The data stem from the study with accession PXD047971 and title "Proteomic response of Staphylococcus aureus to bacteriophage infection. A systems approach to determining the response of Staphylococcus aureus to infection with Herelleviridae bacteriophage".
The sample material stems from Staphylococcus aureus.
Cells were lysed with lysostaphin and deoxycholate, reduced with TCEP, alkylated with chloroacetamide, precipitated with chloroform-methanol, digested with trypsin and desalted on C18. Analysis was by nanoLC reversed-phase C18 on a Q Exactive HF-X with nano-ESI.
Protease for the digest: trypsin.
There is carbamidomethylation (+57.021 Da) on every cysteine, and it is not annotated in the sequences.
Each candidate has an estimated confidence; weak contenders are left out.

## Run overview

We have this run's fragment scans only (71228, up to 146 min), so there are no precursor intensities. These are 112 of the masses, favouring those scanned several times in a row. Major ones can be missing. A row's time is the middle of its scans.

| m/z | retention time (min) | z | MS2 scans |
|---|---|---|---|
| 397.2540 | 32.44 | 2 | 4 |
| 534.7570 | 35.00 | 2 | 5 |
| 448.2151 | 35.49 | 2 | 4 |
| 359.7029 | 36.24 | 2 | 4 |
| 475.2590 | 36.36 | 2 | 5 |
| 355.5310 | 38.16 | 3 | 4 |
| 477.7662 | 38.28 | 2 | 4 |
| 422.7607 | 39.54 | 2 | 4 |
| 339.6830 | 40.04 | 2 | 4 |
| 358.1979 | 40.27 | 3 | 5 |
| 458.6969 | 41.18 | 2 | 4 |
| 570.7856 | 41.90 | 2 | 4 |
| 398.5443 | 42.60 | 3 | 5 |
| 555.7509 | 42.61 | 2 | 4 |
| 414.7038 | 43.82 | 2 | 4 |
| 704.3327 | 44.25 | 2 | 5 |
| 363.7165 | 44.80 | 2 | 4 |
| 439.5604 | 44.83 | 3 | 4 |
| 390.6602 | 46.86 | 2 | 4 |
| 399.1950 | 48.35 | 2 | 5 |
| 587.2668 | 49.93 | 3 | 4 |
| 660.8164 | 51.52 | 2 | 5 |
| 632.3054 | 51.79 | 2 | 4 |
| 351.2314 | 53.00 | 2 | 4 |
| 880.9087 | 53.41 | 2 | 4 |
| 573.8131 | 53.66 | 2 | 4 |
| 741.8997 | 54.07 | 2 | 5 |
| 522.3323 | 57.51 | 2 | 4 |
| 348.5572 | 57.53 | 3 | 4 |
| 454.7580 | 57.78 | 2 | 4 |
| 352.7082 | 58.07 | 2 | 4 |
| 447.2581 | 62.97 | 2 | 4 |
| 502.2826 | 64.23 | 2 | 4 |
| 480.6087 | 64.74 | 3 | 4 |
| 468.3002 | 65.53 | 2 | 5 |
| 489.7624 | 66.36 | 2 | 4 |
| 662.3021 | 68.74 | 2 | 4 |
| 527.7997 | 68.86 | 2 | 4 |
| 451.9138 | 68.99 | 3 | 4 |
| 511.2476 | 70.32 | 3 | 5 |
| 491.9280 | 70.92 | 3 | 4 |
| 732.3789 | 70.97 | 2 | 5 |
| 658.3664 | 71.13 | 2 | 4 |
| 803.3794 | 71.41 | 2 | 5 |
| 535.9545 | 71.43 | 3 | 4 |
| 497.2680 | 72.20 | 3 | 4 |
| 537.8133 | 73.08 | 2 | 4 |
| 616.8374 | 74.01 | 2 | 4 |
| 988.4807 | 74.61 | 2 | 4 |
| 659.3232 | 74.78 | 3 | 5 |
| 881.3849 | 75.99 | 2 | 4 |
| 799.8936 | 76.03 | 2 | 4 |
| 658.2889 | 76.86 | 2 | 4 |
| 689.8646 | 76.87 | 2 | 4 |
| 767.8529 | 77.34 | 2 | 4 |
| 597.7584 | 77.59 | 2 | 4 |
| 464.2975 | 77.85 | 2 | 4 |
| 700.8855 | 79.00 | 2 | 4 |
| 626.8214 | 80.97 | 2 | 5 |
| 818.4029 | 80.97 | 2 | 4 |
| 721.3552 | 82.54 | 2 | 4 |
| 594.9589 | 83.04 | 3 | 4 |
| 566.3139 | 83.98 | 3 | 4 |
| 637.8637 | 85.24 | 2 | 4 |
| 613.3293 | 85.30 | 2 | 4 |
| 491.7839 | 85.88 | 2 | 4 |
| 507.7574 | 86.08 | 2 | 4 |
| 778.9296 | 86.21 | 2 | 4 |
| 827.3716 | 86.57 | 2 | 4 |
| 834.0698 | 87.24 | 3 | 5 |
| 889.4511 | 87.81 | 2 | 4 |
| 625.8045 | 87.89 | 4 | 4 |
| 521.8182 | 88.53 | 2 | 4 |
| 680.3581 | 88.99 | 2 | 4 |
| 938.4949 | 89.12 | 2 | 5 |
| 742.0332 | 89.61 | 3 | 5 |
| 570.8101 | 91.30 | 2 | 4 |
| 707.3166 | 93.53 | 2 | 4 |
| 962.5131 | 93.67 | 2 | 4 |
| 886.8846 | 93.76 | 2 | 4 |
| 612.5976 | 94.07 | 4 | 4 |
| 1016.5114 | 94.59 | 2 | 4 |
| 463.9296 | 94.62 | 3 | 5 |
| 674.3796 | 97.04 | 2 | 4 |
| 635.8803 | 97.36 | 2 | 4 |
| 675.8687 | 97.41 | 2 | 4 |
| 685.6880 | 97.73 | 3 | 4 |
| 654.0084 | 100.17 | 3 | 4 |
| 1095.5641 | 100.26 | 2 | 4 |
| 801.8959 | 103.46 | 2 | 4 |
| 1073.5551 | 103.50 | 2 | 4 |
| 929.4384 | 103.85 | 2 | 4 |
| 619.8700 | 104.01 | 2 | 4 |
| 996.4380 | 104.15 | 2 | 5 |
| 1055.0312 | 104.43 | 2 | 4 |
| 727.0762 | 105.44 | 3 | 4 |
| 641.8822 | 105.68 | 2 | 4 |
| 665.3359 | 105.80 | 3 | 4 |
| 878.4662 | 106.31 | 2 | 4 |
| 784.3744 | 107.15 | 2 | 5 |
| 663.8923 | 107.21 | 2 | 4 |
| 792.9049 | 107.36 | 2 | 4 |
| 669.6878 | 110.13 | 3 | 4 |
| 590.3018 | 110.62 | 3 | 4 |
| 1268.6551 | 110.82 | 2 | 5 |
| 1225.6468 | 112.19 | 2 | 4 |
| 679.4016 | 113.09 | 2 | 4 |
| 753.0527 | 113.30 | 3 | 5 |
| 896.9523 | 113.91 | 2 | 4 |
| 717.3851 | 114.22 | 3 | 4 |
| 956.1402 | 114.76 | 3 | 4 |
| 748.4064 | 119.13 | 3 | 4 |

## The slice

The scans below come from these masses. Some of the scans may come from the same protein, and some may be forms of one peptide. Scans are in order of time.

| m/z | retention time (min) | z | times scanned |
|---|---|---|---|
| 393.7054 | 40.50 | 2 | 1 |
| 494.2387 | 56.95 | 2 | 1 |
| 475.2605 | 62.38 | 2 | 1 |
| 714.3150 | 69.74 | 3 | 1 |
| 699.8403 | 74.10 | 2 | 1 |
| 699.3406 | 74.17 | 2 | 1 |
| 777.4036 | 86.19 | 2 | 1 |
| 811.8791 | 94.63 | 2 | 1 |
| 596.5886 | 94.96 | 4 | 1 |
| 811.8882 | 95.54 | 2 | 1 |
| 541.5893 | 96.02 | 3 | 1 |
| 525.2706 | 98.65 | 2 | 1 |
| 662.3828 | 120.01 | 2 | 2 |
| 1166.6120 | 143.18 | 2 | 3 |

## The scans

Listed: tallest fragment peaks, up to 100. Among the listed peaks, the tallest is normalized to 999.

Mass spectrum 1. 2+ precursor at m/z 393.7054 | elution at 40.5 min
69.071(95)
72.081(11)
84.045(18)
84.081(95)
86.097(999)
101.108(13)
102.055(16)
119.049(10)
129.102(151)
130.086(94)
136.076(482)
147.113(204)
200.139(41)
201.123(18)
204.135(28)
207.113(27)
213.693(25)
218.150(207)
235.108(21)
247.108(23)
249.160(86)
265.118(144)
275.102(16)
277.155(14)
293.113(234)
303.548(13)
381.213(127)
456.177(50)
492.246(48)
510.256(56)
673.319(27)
Fragment assignments: -
Match: unassigned

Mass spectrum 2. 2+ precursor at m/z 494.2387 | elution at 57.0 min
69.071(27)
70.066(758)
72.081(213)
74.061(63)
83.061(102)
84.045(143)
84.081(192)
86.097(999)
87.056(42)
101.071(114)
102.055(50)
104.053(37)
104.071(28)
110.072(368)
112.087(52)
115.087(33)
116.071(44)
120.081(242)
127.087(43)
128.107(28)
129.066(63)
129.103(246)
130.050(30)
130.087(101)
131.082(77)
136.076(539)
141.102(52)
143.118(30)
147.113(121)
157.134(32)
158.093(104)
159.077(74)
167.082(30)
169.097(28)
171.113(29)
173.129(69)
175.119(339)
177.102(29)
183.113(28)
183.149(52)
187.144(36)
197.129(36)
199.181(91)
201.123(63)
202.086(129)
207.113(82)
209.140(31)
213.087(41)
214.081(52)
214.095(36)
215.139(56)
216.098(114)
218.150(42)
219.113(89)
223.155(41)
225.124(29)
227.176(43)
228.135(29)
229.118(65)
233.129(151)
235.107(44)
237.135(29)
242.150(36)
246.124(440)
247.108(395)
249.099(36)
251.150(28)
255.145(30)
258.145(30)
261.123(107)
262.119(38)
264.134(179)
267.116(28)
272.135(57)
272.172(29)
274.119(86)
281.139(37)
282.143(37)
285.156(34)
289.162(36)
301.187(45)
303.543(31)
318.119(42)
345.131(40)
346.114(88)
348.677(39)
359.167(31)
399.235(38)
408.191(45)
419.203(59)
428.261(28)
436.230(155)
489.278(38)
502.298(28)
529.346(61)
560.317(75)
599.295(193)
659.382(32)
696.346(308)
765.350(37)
Fragment assignments: 175.119 = y(1)+ | 289.162 = y(2)+ | 436.230 = y(3)+ | 599.295 = y(4)+ | 696.346 = y(5)+ | 348.677 = y(5)++ | 158.093 = y(1)-NH3+ | 272.135 = y(2)-NH3+ | 419.203 = y(3)-NH3+ | 274.119 = b(2)-H2O+ | 101.071 = a(1)+ | 264.134 = a(2)+ | 408.191 = int PYF | 70.066 = imm(P) | 84.045 = imm(Q-NH3) | 87.056 = imm(N) | 112.087 = imm(R-NH3) | 120.081 = imm(F) | 136.076 = imm(Y)
Match: QYPYFNR - confident, 99%
Protein: Glucosamine-6-phosphate deaminase (nagB, P65512)
Probably mixed in: TGGLVAISGGR, charge 2, m/z 494.28; its peaks: 159.077 = b(2)+ | 216.098 = b(3)+ | 489.278 = y(5)+ | 560.317 = y(6)+ | 659.382 = y(7)+

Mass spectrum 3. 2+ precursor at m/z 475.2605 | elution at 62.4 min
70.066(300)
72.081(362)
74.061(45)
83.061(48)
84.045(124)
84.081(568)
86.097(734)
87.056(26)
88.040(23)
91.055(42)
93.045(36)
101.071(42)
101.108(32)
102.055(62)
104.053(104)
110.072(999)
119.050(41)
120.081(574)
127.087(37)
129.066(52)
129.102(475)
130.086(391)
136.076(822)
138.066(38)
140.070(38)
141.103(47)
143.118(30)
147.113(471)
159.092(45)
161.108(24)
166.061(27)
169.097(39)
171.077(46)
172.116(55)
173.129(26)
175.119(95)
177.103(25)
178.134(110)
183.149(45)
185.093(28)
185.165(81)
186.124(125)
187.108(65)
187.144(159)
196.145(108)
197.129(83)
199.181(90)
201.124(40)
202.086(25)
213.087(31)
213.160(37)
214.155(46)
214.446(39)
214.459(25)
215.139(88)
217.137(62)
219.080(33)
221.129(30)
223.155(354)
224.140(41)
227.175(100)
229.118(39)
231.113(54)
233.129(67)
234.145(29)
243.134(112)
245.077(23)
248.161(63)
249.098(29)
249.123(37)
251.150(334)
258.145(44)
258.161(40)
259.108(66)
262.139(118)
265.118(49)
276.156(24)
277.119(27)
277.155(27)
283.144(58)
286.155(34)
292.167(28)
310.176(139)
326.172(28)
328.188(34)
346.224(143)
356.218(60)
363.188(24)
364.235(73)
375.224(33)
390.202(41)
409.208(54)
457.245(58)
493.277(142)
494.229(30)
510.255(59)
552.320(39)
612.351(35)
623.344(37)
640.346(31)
Fragment assignments: 147.113 = y(1)+ | 310.176 = y(2)+ | 457.245 = y(3)+ | 251.150 = b(2)+ | 364.235 = b(3)+ | 493.277 = b(4)+ | 640.346 = b(5)+ | 129.102 = y(1)-H2O+ | 130.086 = y(1)-NH3+ | 292.167 = y(2)-H2O+ | 346.224 = b(3)-H2O+ | 223.155 = a(2)+ | 612.351 = a(5)+ | 199.181 = int LL-CO | 215.139 = int LE-CO | 227.175 = int LL | 243.134 = int LE | 249.123 = int EF-CO | 259.108 = int EF-H2O | 277.119 = int EF | 356.218 = int LLE | 390.202 = int LEF | 84.045 = imm(E-H2O) | 84.081 = imm(K-NH3) | 86.097 = imm(L/I) | 101.108 = imm(K) | 102.055 = imm(E) | 110.072 = imm(H) | 120.081 = imm(F) | 136.076 = imm(Y)
Match: HLLEFYK - confident, 98%
Protein: PTS system lactose-specific EIIA component (lacF, P0A0D6)

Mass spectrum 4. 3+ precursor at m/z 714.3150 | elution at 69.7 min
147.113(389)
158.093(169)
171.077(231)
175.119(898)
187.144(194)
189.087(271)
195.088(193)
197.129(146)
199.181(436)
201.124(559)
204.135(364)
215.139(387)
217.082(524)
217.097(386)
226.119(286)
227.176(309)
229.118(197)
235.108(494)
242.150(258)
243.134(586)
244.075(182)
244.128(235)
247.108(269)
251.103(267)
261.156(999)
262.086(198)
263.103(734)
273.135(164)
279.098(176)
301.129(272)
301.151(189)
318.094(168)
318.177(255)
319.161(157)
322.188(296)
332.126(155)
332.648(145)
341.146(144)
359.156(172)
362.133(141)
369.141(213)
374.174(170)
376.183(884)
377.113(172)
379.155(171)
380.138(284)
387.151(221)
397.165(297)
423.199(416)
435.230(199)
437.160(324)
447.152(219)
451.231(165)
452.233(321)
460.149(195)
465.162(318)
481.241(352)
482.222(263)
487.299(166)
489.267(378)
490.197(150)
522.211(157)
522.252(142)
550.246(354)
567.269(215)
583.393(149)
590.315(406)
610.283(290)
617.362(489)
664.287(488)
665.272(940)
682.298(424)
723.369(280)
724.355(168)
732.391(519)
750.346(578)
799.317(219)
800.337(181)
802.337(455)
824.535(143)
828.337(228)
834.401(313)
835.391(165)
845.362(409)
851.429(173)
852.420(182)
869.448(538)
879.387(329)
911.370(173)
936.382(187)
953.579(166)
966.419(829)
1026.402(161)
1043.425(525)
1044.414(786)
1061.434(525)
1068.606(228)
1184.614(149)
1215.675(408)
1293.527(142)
Fragment assignments: -
Match: unidentified
Part of the spectrum fits: FDSDIQLEYNGK, charge 2, m/z 714.83; its peaks: 147.113 = y(1)+ | 204.135 = y(2)+ | 263.103 = b(2)+ | 318.177 = y(3)+ | 465.162 = b(4)+ | 481.241 = y(4)+ | 610.283 = y(5)+ | 723.369 = y(6)+ | 851.429 = y(7)+

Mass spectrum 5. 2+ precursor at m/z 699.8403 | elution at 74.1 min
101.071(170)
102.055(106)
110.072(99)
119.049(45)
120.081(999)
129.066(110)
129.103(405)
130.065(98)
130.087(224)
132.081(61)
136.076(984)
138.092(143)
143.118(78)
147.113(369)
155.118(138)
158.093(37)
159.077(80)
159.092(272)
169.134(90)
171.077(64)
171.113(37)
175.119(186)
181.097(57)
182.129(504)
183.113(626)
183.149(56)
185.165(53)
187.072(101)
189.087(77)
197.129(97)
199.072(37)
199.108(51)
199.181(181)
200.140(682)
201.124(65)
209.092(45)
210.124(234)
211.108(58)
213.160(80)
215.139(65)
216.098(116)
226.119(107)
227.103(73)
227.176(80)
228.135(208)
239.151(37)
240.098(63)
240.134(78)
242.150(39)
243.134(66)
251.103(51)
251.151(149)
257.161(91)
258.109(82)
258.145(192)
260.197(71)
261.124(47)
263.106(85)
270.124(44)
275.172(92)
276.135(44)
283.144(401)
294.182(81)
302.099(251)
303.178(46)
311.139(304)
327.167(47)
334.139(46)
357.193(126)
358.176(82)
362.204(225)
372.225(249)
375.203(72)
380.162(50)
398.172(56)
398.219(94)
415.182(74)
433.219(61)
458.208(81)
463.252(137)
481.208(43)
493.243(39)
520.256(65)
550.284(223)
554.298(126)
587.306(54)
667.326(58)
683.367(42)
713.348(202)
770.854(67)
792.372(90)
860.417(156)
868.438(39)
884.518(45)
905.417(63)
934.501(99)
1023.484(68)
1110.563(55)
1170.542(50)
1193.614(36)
Fragment assignments: 147.113 = y(1)+ | 275.172 = y(2)+ | 362.204 = y(3)+ | 463.252 = y(4)+ | 550.284 = y(5)+ | 713.348 = y(6)+ | 860.417 = y(7)+ | 1023.484 = y(8)+ | 1170.542 = y(9)+ | 228.135 = b(2)+ | 375.203 = b(3)+ | 129.103 = y(1)-H2O+ | 130.087 = y(1)-NH3+ | 257.161 = y(2)-H2O+ | 258.145 = y(2)-NH3+ | 210.124 = b(2)-H2O+ | 211.108 = b(2)-NH3+ | 357.193 = b(3)-H2O+ | 358.176 = b(3)-NH3+ | 520.256 = b(4)-H2O+ | 667.326 = b(5)-H2O+ | 101.071 = a(1)+ | 200.140 = a(2)+ | 171.077 = int ST-H2O | 189.087 = int ST | 216.098 = int SQ | 251.103 = int YS | 283.144 = int FY-CO | 311.139 = int FY | 380.162 = int FYS-H2O | 398.172 = int FYS | 458.208 = int FYF | 120.081 = imm(F) | 136.076 = imm(Y)
Match: QVFYFYSTSQK isolated at M+1 - confident, 99%
Protein: HTH-type transcriptional regulator SarV (sarV, Q99S05)

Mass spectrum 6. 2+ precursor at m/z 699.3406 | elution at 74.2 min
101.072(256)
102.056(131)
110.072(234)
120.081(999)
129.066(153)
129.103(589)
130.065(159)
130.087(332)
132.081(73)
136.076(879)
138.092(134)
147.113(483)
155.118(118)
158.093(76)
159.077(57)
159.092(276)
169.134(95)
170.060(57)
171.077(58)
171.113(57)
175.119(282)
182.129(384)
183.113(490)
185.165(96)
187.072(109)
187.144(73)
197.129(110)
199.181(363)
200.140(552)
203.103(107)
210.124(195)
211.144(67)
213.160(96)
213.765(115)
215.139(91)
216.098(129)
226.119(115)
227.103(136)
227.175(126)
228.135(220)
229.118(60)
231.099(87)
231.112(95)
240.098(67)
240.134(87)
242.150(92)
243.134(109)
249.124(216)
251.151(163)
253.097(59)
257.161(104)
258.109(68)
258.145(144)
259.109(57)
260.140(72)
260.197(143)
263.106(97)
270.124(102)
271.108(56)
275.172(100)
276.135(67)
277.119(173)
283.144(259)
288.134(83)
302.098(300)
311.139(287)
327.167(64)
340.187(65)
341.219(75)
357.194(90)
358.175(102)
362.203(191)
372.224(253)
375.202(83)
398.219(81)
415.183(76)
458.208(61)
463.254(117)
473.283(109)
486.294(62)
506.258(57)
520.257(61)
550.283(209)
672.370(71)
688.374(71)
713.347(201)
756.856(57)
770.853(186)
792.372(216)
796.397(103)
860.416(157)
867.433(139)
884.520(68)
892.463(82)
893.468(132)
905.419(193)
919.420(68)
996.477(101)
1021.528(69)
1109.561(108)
Fragment assignments: 147.113 = y(1)+ | 275.172 = y(2)+ | 362.203 = y(3)+ | 463.254 = y(4)+ | 550.283 = y(5)+ | 713.347 = y(6)+ | 860.416 = y(7)+ | 228.135 = b(2)+ | 375.202 = b(3)+ | 129.103 = y(1)-H2O+ | 130.087 = y(1)-NH3+ | 257.161 = y(2)-H2O+ | 258.145 = y(2)-NH3+ | 210.124 = b(2)-H2O+ | 357.194 = b(3)-H2O+ | 358.175 = b(3)-NH3+ | 520.257 = b(4)-H2O+ | 101.072 = a(1)+ | 200.140 = a(2)+ | 458.208 = int FYF | 120.081 = imm(F) | 136.076 = imm(Y)
Match: QVFYFYSTSQK - confident, 99%
Protein: HTH-type transcriptional regulator SarV (sarV, Q99S05)

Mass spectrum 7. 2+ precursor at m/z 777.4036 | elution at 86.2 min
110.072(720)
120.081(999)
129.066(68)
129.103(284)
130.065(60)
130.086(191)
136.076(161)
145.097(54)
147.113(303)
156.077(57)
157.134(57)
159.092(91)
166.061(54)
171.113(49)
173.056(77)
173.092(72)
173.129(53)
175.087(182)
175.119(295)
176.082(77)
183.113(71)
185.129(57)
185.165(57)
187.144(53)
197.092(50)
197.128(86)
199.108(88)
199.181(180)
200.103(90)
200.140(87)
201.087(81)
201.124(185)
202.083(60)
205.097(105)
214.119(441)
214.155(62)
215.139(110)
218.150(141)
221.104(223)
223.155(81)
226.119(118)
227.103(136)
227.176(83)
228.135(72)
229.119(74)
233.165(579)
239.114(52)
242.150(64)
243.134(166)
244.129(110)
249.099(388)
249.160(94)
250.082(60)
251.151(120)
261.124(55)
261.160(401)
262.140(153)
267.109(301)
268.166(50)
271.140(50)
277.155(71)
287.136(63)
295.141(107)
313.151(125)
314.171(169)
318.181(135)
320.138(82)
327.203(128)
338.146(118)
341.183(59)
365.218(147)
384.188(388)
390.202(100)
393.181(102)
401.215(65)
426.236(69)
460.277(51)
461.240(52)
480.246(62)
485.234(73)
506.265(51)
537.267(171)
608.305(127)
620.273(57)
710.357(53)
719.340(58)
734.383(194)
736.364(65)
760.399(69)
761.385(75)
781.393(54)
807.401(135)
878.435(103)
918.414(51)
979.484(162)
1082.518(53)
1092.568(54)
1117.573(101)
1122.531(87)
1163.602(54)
Fragment assignments: 147.113 = y(1)+ | 218.150 = y(2)+ | 365.218 = y(3)+ | 480.246 = y(4)+ | 537.267 = y(5)+ | 608.305 = y(6)+ | 736.364 = y(7)+ | 807.401 = y(8)+ | 878.435 = y(9)+ | 979.484 = y(10)+ | 1092.568 = y(11)+ | 1163.602 = y(12)+ | 261.160 = b(2)+ | 390.202 = b(3)+ | 461.240 = b(4)+ | 129.103 = y(1)-H2O+ | 130.086 = y(1)-NH3+ | 200.140 = y(2)-H2O+ | 201.124 = y(2)-NH3+ | 719.340 = y(7)-NH3+ | 233.165 = a(2)+ | 226.119 = int TAA-H2O | 244.129 = int TAA | 271.140 = int AAQ | 314.171 = int LEA | 120.081 = imm(F)
Match: FLEALTAAQAGDFAK isolated at M+1 - confident, 99%
Protein: PTS system lactose-specific EIIA component (lacF, P0A0D6)

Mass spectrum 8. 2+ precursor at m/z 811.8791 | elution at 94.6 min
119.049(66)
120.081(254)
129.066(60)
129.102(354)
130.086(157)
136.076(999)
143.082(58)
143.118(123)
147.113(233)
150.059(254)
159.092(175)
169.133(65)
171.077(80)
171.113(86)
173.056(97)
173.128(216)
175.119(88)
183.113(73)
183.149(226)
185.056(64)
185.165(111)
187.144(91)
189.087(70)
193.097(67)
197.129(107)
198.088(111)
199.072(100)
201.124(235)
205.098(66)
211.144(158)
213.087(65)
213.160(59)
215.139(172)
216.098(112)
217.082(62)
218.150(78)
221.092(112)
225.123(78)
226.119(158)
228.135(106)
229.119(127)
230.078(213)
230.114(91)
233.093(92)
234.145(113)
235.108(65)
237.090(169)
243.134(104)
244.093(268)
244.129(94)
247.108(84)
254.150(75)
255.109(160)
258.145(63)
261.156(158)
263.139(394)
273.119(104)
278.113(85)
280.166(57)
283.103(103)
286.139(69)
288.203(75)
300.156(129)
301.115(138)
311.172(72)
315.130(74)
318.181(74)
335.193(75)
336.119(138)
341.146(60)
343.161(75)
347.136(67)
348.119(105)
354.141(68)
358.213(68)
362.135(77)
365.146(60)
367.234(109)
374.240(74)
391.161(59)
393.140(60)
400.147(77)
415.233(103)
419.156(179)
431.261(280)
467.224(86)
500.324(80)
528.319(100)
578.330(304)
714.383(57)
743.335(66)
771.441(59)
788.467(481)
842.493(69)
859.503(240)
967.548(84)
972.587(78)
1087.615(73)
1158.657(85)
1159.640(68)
Fragment assignments: 147.113 = y(1)+ | 234.145 = y(2)+ | 335.193 = y(3)+ | 217.082 = b(2)+ | 467.224 = b(4)+ | 743.335 = b(6)+ | 129.102 = y(1)-H2O+ | 130.086 = y(1)-NH3+ | 199.072 = b(2)-H2O+ | 189.087 = a(2)+ | 120.081 = imm(F) | 159.092 = imm(W)
Match: DTLHFEMLWDTSK - fairly confident, 90%
Protein: HTH-type transcriptional regulator SarV (sarV, Q99S05)
Probably mixed in: YGDGAADIAPIFGLNK, charge 2, m/z 811.41; its peaks: 221.092 = b(2)+ | 261.156 = y(2)+ | 336.119 = b(3)+ | 374.240 = y(3)+ | 393.140 = b(4)+ | 431.261 = y(4)+ | 578.330 = y(5)+ | 788.467 = y(7)+ | 859.503 = y(8)+ | 972.587 = y(9)+ | 1087.615 = y(10)+ | 1158.657 = y(11)+

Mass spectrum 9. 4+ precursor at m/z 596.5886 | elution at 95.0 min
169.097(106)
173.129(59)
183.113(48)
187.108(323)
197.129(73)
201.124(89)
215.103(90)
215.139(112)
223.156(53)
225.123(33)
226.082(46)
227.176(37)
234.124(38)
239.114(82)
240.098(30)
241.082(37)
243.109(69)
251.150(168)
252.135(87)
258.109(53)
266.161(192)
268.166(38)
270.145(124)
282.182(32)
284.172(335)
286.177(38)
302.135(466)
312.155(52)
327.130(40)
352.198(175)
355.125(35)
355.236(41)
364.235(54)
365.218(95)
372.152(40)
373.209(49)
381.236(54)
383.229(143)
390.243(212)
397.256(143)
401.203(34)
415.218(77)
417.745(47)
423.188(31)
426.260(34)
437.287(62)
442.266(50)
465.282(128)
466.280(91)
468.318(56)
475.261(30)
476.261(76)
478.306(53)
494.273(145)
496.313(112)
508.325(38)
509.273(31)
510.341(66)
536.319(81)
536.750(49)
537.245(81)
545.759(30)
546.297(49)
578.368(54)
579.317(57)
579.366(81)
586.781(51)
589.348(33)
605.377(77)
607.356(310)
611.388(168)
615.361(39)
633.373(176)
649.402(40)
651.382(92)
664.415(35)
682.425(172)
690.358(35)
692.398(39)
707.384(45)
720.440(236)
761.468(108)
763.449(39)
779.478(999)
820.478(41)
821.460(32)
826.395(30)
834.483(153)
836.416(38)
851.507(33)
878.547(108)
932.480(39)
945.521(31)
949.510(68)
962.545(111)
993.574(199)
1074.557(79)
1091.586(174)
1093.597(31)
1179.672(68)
Fragment assignments: 284.172 = y(2)+ | 397.256 = y(3)+ | 510.341 = y(4)+ | 611.388 = y(5)+ | 682.425 = y(6)+ | 779.478 = y(7)+ | 390.243 = y(7)++ | 878.547 = y(8)+ | 993.574 = y(9)+ | 1179.672 = y(11)+ | 494.273 = b(5)+ | 607.356 = b(6)+ | 720.440 = b(7)+ | 834.483 = b(8)+ | 417.745 = b(8)++ | 962.545 = b(9)+ | 1091.586 = b(10)+ | 546.297 = b(10)++ | 266.161 = y(2)-H2O+ | 664.415 = y(6)-H2O+ | 761.468 = y(7)-H2O+ | 381.236 = y(7)-H2O++ | 476.261 = b(5)-H2O+ | 589.348 = b(6)-H2O+ | 1074.557 = b(10)-NH3+ | 466.280 = a(5)+ | 169.097 = int PA | 173.129 = int IS-CO | 183.113 = int IS-H2O | 187.108 = int SV | 197.129 = int VP | 201.124 = int IS | 215.103 = int VD | 215.139 = int IT | 223.156 = int HL-CO | 227.176 = int LL | 239.114 = int TH | 240.098 = int QE-H2O | 243.109 = int NQ | 251.150 = int HL | 252.135 = int PAT-H2O | 258.109 = int QE | 268.166 = int VPA | 270.145 = int PAT | 286.177 = int AIT | 302.135 = int SVD | 312.155 = int DVP | 352.198 = int ITH | 364.235 = int HLL | 372.152 = int NQE | 383.229 = int PATL | 401.203 = int SVDV | 415.218 = int ISVD | 465.282 = int ITHL | 496.313 = int PATLL | 633.373 = int PATLLH
Match: AAITHLLNQEISVDVPATLLHK - confident, 99%
Protein: Glucosamine-6-phosphate deaminase (nagB, P65512)

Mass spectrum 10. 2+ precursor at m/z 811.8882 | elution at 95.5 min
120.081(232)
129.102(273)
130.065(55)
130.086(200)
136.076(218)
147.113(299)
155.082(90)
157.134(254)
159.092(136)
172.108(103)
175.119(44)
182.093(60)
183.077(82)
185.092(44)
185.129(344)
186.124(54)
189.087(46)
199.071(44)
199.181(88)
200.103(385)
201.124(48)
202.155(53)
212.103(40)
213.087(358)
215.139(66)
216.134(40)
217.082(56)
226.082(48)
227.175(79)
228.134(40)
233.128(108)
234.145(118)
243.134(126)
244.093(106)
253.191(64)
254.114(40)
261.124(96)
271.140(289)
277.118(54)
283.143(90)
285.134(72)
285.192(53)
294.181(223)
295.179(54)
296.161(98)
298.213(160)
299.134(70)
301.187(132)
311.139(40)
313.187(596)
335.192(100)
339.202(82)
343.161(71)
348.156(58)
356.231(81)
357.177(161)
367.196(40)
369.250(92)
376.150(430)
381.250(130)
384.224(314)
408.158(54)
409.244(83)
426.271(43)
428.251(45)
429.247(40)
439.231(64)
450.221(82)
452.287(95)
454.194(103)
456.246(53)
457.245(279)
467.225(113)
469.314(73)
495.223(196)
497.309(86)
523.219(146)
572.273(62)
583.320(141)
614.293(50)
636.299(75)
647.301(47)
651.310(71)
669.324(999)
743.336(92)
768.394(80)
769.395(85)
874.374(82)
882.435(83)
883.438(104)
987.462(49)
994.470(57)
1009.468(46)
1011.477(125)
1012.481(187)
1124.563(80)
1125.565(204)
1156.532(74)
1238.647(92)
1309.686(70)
Same precursor as scan 8. Shared peaks include scan 8's b(2)+, b(4)+, b(6)+, y(1)+, y(2)+ and y(3)+.
Fragment assignments: 147.113 = y(1)+ | 234.145 = y(2)+ | 335.192 = y(3)+ | 450.221 = y(4)+ | 636.299 = y(5)+ | 1009.468 = y(8)+ | 1156.532 = y(9)+ | 647.301 = y(10)++ | 217.082 = b(2)+ | 467.225 = b(4)+ | 614.293 = b(5)+ | 743.336 = b(6)+ | 874.374 = b(7)+ | 987.462 = b(8)+ | 129.102 = y(1)-H2O+ | 130.086 = y(1)-NH3+ | 216.134 = y(2)-H2O+ | 199.071 = b(2)-H2O+ | 189.087 = a(2)+ | 439.231 = a(4)+ | 120.081 = imm(F) | 159.092 = imm(W)
Match: DTLHFEMLWDTSK - fairly confident, 90%
Protein: HTH-type transcriptional regulator SarV (sarV, Q99S05)

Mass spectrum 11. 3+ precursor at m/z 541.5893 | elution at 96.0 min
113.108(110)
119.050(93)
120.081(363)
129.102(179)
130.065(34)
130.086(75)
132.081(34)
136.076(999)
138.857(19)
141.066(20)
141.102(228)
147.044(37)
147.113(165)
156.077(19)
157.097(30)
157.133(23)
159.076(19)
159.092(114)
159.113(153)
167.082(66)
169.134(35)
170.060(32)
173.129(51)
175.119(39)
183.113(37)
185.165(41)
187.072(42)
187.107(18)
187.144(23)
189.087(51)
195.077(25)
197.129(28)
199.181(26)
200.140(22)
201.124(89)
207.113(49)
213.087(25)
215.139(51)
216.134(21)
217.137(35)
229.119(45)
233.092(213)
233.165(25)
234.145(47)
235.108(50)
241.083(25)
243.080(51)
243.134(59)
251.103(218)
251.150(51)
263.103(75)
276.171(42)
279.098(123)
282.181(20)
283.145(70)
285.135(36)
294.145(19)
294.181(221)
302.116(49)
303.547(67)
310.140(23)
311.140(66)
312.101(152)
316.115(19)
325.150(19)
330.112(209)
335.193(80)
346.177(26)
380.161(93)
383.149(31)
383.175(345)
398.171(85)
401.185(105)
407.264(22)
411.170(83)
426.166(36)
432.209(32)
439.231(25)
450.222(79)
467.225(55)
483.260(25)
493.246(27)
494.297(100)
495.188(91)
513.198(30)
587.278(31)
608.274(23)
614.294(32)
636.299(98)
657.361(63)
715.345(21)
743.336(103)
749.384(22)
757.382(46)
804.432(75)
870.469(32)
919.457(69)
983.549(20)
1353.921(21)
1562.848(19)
The same neutral mass as scan 8, in a different charge state. Recurring here: scan 8's b(4)+, b(6)+, y(1)+, y(2)+ and y(3)+.
Fragment assignments: 147.113 = y(1)+ | 234.145 = y(2)+ | 335.193 = y(3)+ | 450.222 = y(4)+ | 636.299 = y(5)+ | 749.384 = y(6)+ | 467.225 = b(4)+ | 614.294 = b(5)+ | 743.336 = b(6)+ | 587.278 = b(9)++ | 129.102 = y(1)-H2O+ | 130.086 = y(1)-NH3+ | 216.134 = y(2)-H2O+ | 432.209 = y(4)-H2O+ | 310.140 = y(5)-NH3++ | 189.087 = a(2)+ | 439.231 = a(4)+ | 715.345 = a(6)+ | 120.081 = imm(F)
Match: DTLHFEMLWDTSK - confident, 98%
Protein: HTH-type transcriptional regulator SarV (sarV, Q99S05)
Probably mixed in: YDFYSIFK, charge 2, m/z 541.76; its peaks: 279.098 = b(2)+ | 294.181 = y(2)+ | 407.264 = y(3)+ | 426.166 = b(3)+ | 494.297 = y(4)+ | 657.361 = y(5)+ | 804.432 = y(6)+ | 919.457 = y(7)+

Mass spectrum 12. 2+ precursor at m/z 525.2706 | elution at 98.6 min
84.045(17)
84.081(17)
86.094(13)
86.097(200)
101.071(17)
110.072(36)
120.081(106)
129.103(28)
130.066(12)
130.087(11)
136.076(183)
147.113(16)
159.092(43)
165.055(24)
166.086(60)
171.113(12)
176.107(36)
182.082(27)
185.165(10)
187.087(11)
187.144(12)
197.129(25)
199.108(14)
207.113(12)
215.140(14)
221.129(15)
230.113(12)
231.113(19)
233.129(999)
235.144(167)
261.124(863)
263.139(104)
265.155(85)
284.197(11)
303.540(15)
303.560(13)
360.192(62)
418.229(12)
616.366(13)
Fragment assignments: -
Match: no peptide assigned

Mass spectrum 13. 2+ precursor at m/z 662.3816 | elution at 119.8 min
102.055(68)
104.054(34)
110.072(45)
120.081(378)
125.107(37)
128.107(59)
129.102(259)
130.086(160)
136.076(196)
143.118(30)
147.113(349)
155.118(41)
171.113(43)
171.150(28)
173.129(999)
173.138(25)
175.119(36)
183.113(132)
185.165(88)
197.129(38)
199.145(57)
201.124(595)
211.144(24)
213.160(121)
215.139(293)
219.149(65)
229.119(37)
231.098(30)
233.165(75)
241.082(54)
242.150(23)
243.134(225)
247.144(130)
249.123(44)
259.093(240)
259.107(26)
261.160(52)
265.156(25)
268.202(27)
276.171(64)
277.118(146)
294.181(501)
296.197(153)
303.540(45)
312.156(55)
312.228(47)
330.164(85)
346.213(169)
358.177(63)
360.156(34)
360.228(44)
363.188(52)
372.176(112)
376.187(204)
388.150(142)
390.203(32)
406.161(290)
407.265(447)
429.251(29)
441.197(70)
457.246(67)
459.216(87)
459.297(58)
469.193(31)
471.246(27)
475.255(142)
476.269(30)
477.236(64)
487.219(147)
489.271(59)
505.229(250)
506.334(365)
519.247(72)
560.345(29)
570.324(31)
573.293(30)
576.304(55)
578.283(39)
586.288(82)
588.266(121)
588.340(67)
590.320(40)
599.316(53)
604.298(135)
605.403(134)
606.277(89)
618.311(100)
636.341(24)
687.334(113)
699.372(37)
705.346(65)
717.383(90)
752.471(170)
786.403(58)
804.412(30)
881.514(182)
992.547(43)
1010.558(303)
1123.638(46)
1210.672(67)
Fragment assignments: 147.113 = y(1)+ | 294.181 = y(2)+ | 407.265 = y(3)+ | 506.334 = y(4)+ | 605.403 = y(5)+ | 752.471 = y(6)+ | 881.514 = y(7)+ | 1010.558 = y(8)+ | 1123.638 = y(9)+ | 1210.672 = y(10)+ | 201.124 = b(2)+ | 129.102 = y(1)-H2O+ | 130.086 = y(1)-NH3+ | 276.171 = y(2)-H2O+ | 992.547 = y(8)-H2O+ | 183.113 = b(2)-H2O+ | 296.197 = b(3)-H2O+ | 173.129 = a(2)+ | 171.150 = int VV-CO | 185.165 = int VL-CO | 199.145 = int VV | 213.160 = int VL | 215.139 = int IE-CO | 219.149 = int FV-CO | 231.098 = int EE-CO | 233.165 = int LF-CO | 241.082 = int EE-H2O | 243.134 = int IE | 247.144 = int FV | 249.123 = int EF-CO | 259.093 = int EE | 259.107 = int EF-H2O | 261.160 = int LF | 277.118 = int EF | 312.156 = int SIE-H2O | 312.228 = int VVL | 330.164 = int SIE | 346.213 = int FVV | 358.177 = int EFV-H2O | 360.228 = int VLF | 372.176 = int IEE | 376.187 = int EFV | 388.150 = int EEF-H2O | 406.161 = int EEF | 459.297 = int FVVL | 475.255 = int EFVV | 505.229 = int EEFV | 519.247 = int IEEF | 102.055 = imm(E) | 120.081 = imm(F)
Match: ISIEEFVVLFK - confident, 99%
Protein: HTH-type transcriptional regulator SarV (sarV, Q99S05)

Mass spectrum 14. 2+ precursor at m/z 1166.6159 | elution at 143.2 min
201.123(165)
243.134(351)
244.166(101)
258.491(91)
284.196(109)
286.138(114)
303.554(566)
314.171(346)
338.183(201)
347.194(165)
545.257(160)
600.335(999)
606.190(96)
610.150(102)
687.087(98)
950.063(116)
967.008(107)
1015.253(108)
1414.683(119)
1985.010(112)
Fragment assignments: -
Match: unidentified

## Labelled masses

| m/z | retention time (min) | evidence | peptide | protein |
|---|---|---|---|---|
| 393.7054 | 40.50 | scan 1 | unknown | - |
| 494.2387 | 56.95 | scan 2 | QYPYFNR | nagB |
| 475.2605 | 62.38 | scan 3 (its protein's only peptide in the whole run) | HLLEFYK | lacF (rests on one peptide) |
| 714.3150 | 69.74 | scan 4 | unknown | - |
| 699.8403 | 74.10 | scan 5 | QVFYFYSTSQK isolated at M+1 | sarV |
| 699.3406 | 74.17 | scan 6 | QVFYFYSTSQK | sarV |
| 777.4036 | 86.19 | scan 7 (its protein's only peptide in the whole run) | FLEALTAAQAGDFAK isolated at M+1 | lacF (rests on one peptide) |
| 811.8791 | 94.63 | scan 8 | DTLHFEMLWDTSK | sarV |
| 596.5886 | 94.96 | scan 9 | AAITHLLNQEISVDVPATLLHK | nagB |
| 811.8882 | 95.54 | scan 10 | DTLHFEMLWDTSK | sarV |
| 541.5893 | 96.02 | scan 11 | DTLHFEMLWDTSK | sarV |
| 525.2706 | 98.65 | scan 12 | unknown | - |
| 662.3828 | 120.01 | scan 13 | ISIEEFVVLFK | sarV |
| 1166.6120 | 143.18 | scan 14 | unknown | - |

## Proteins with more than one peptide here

- Scans 2 and 9: 2 peptides of Glucosamine-6-phosphate deaminase (nagB, P65512). These scans cover residues 91-97 and 205-226 of its 252 residues.
- Scans 3 and 7: 2 peptides of PTS system lactose-specific EIIA component (lacF, P0A0D6). These scans cover residues 24-38 and 95-101 of its 103 residues.
- Scans 5, 6, 8, 10, 11 and 13: 3 peptides of HTH-type transcriptional regulator SarV (sarV, Q99S05). These scans cover residues 28-38, 52-64 and 89-99 of its 116 residues.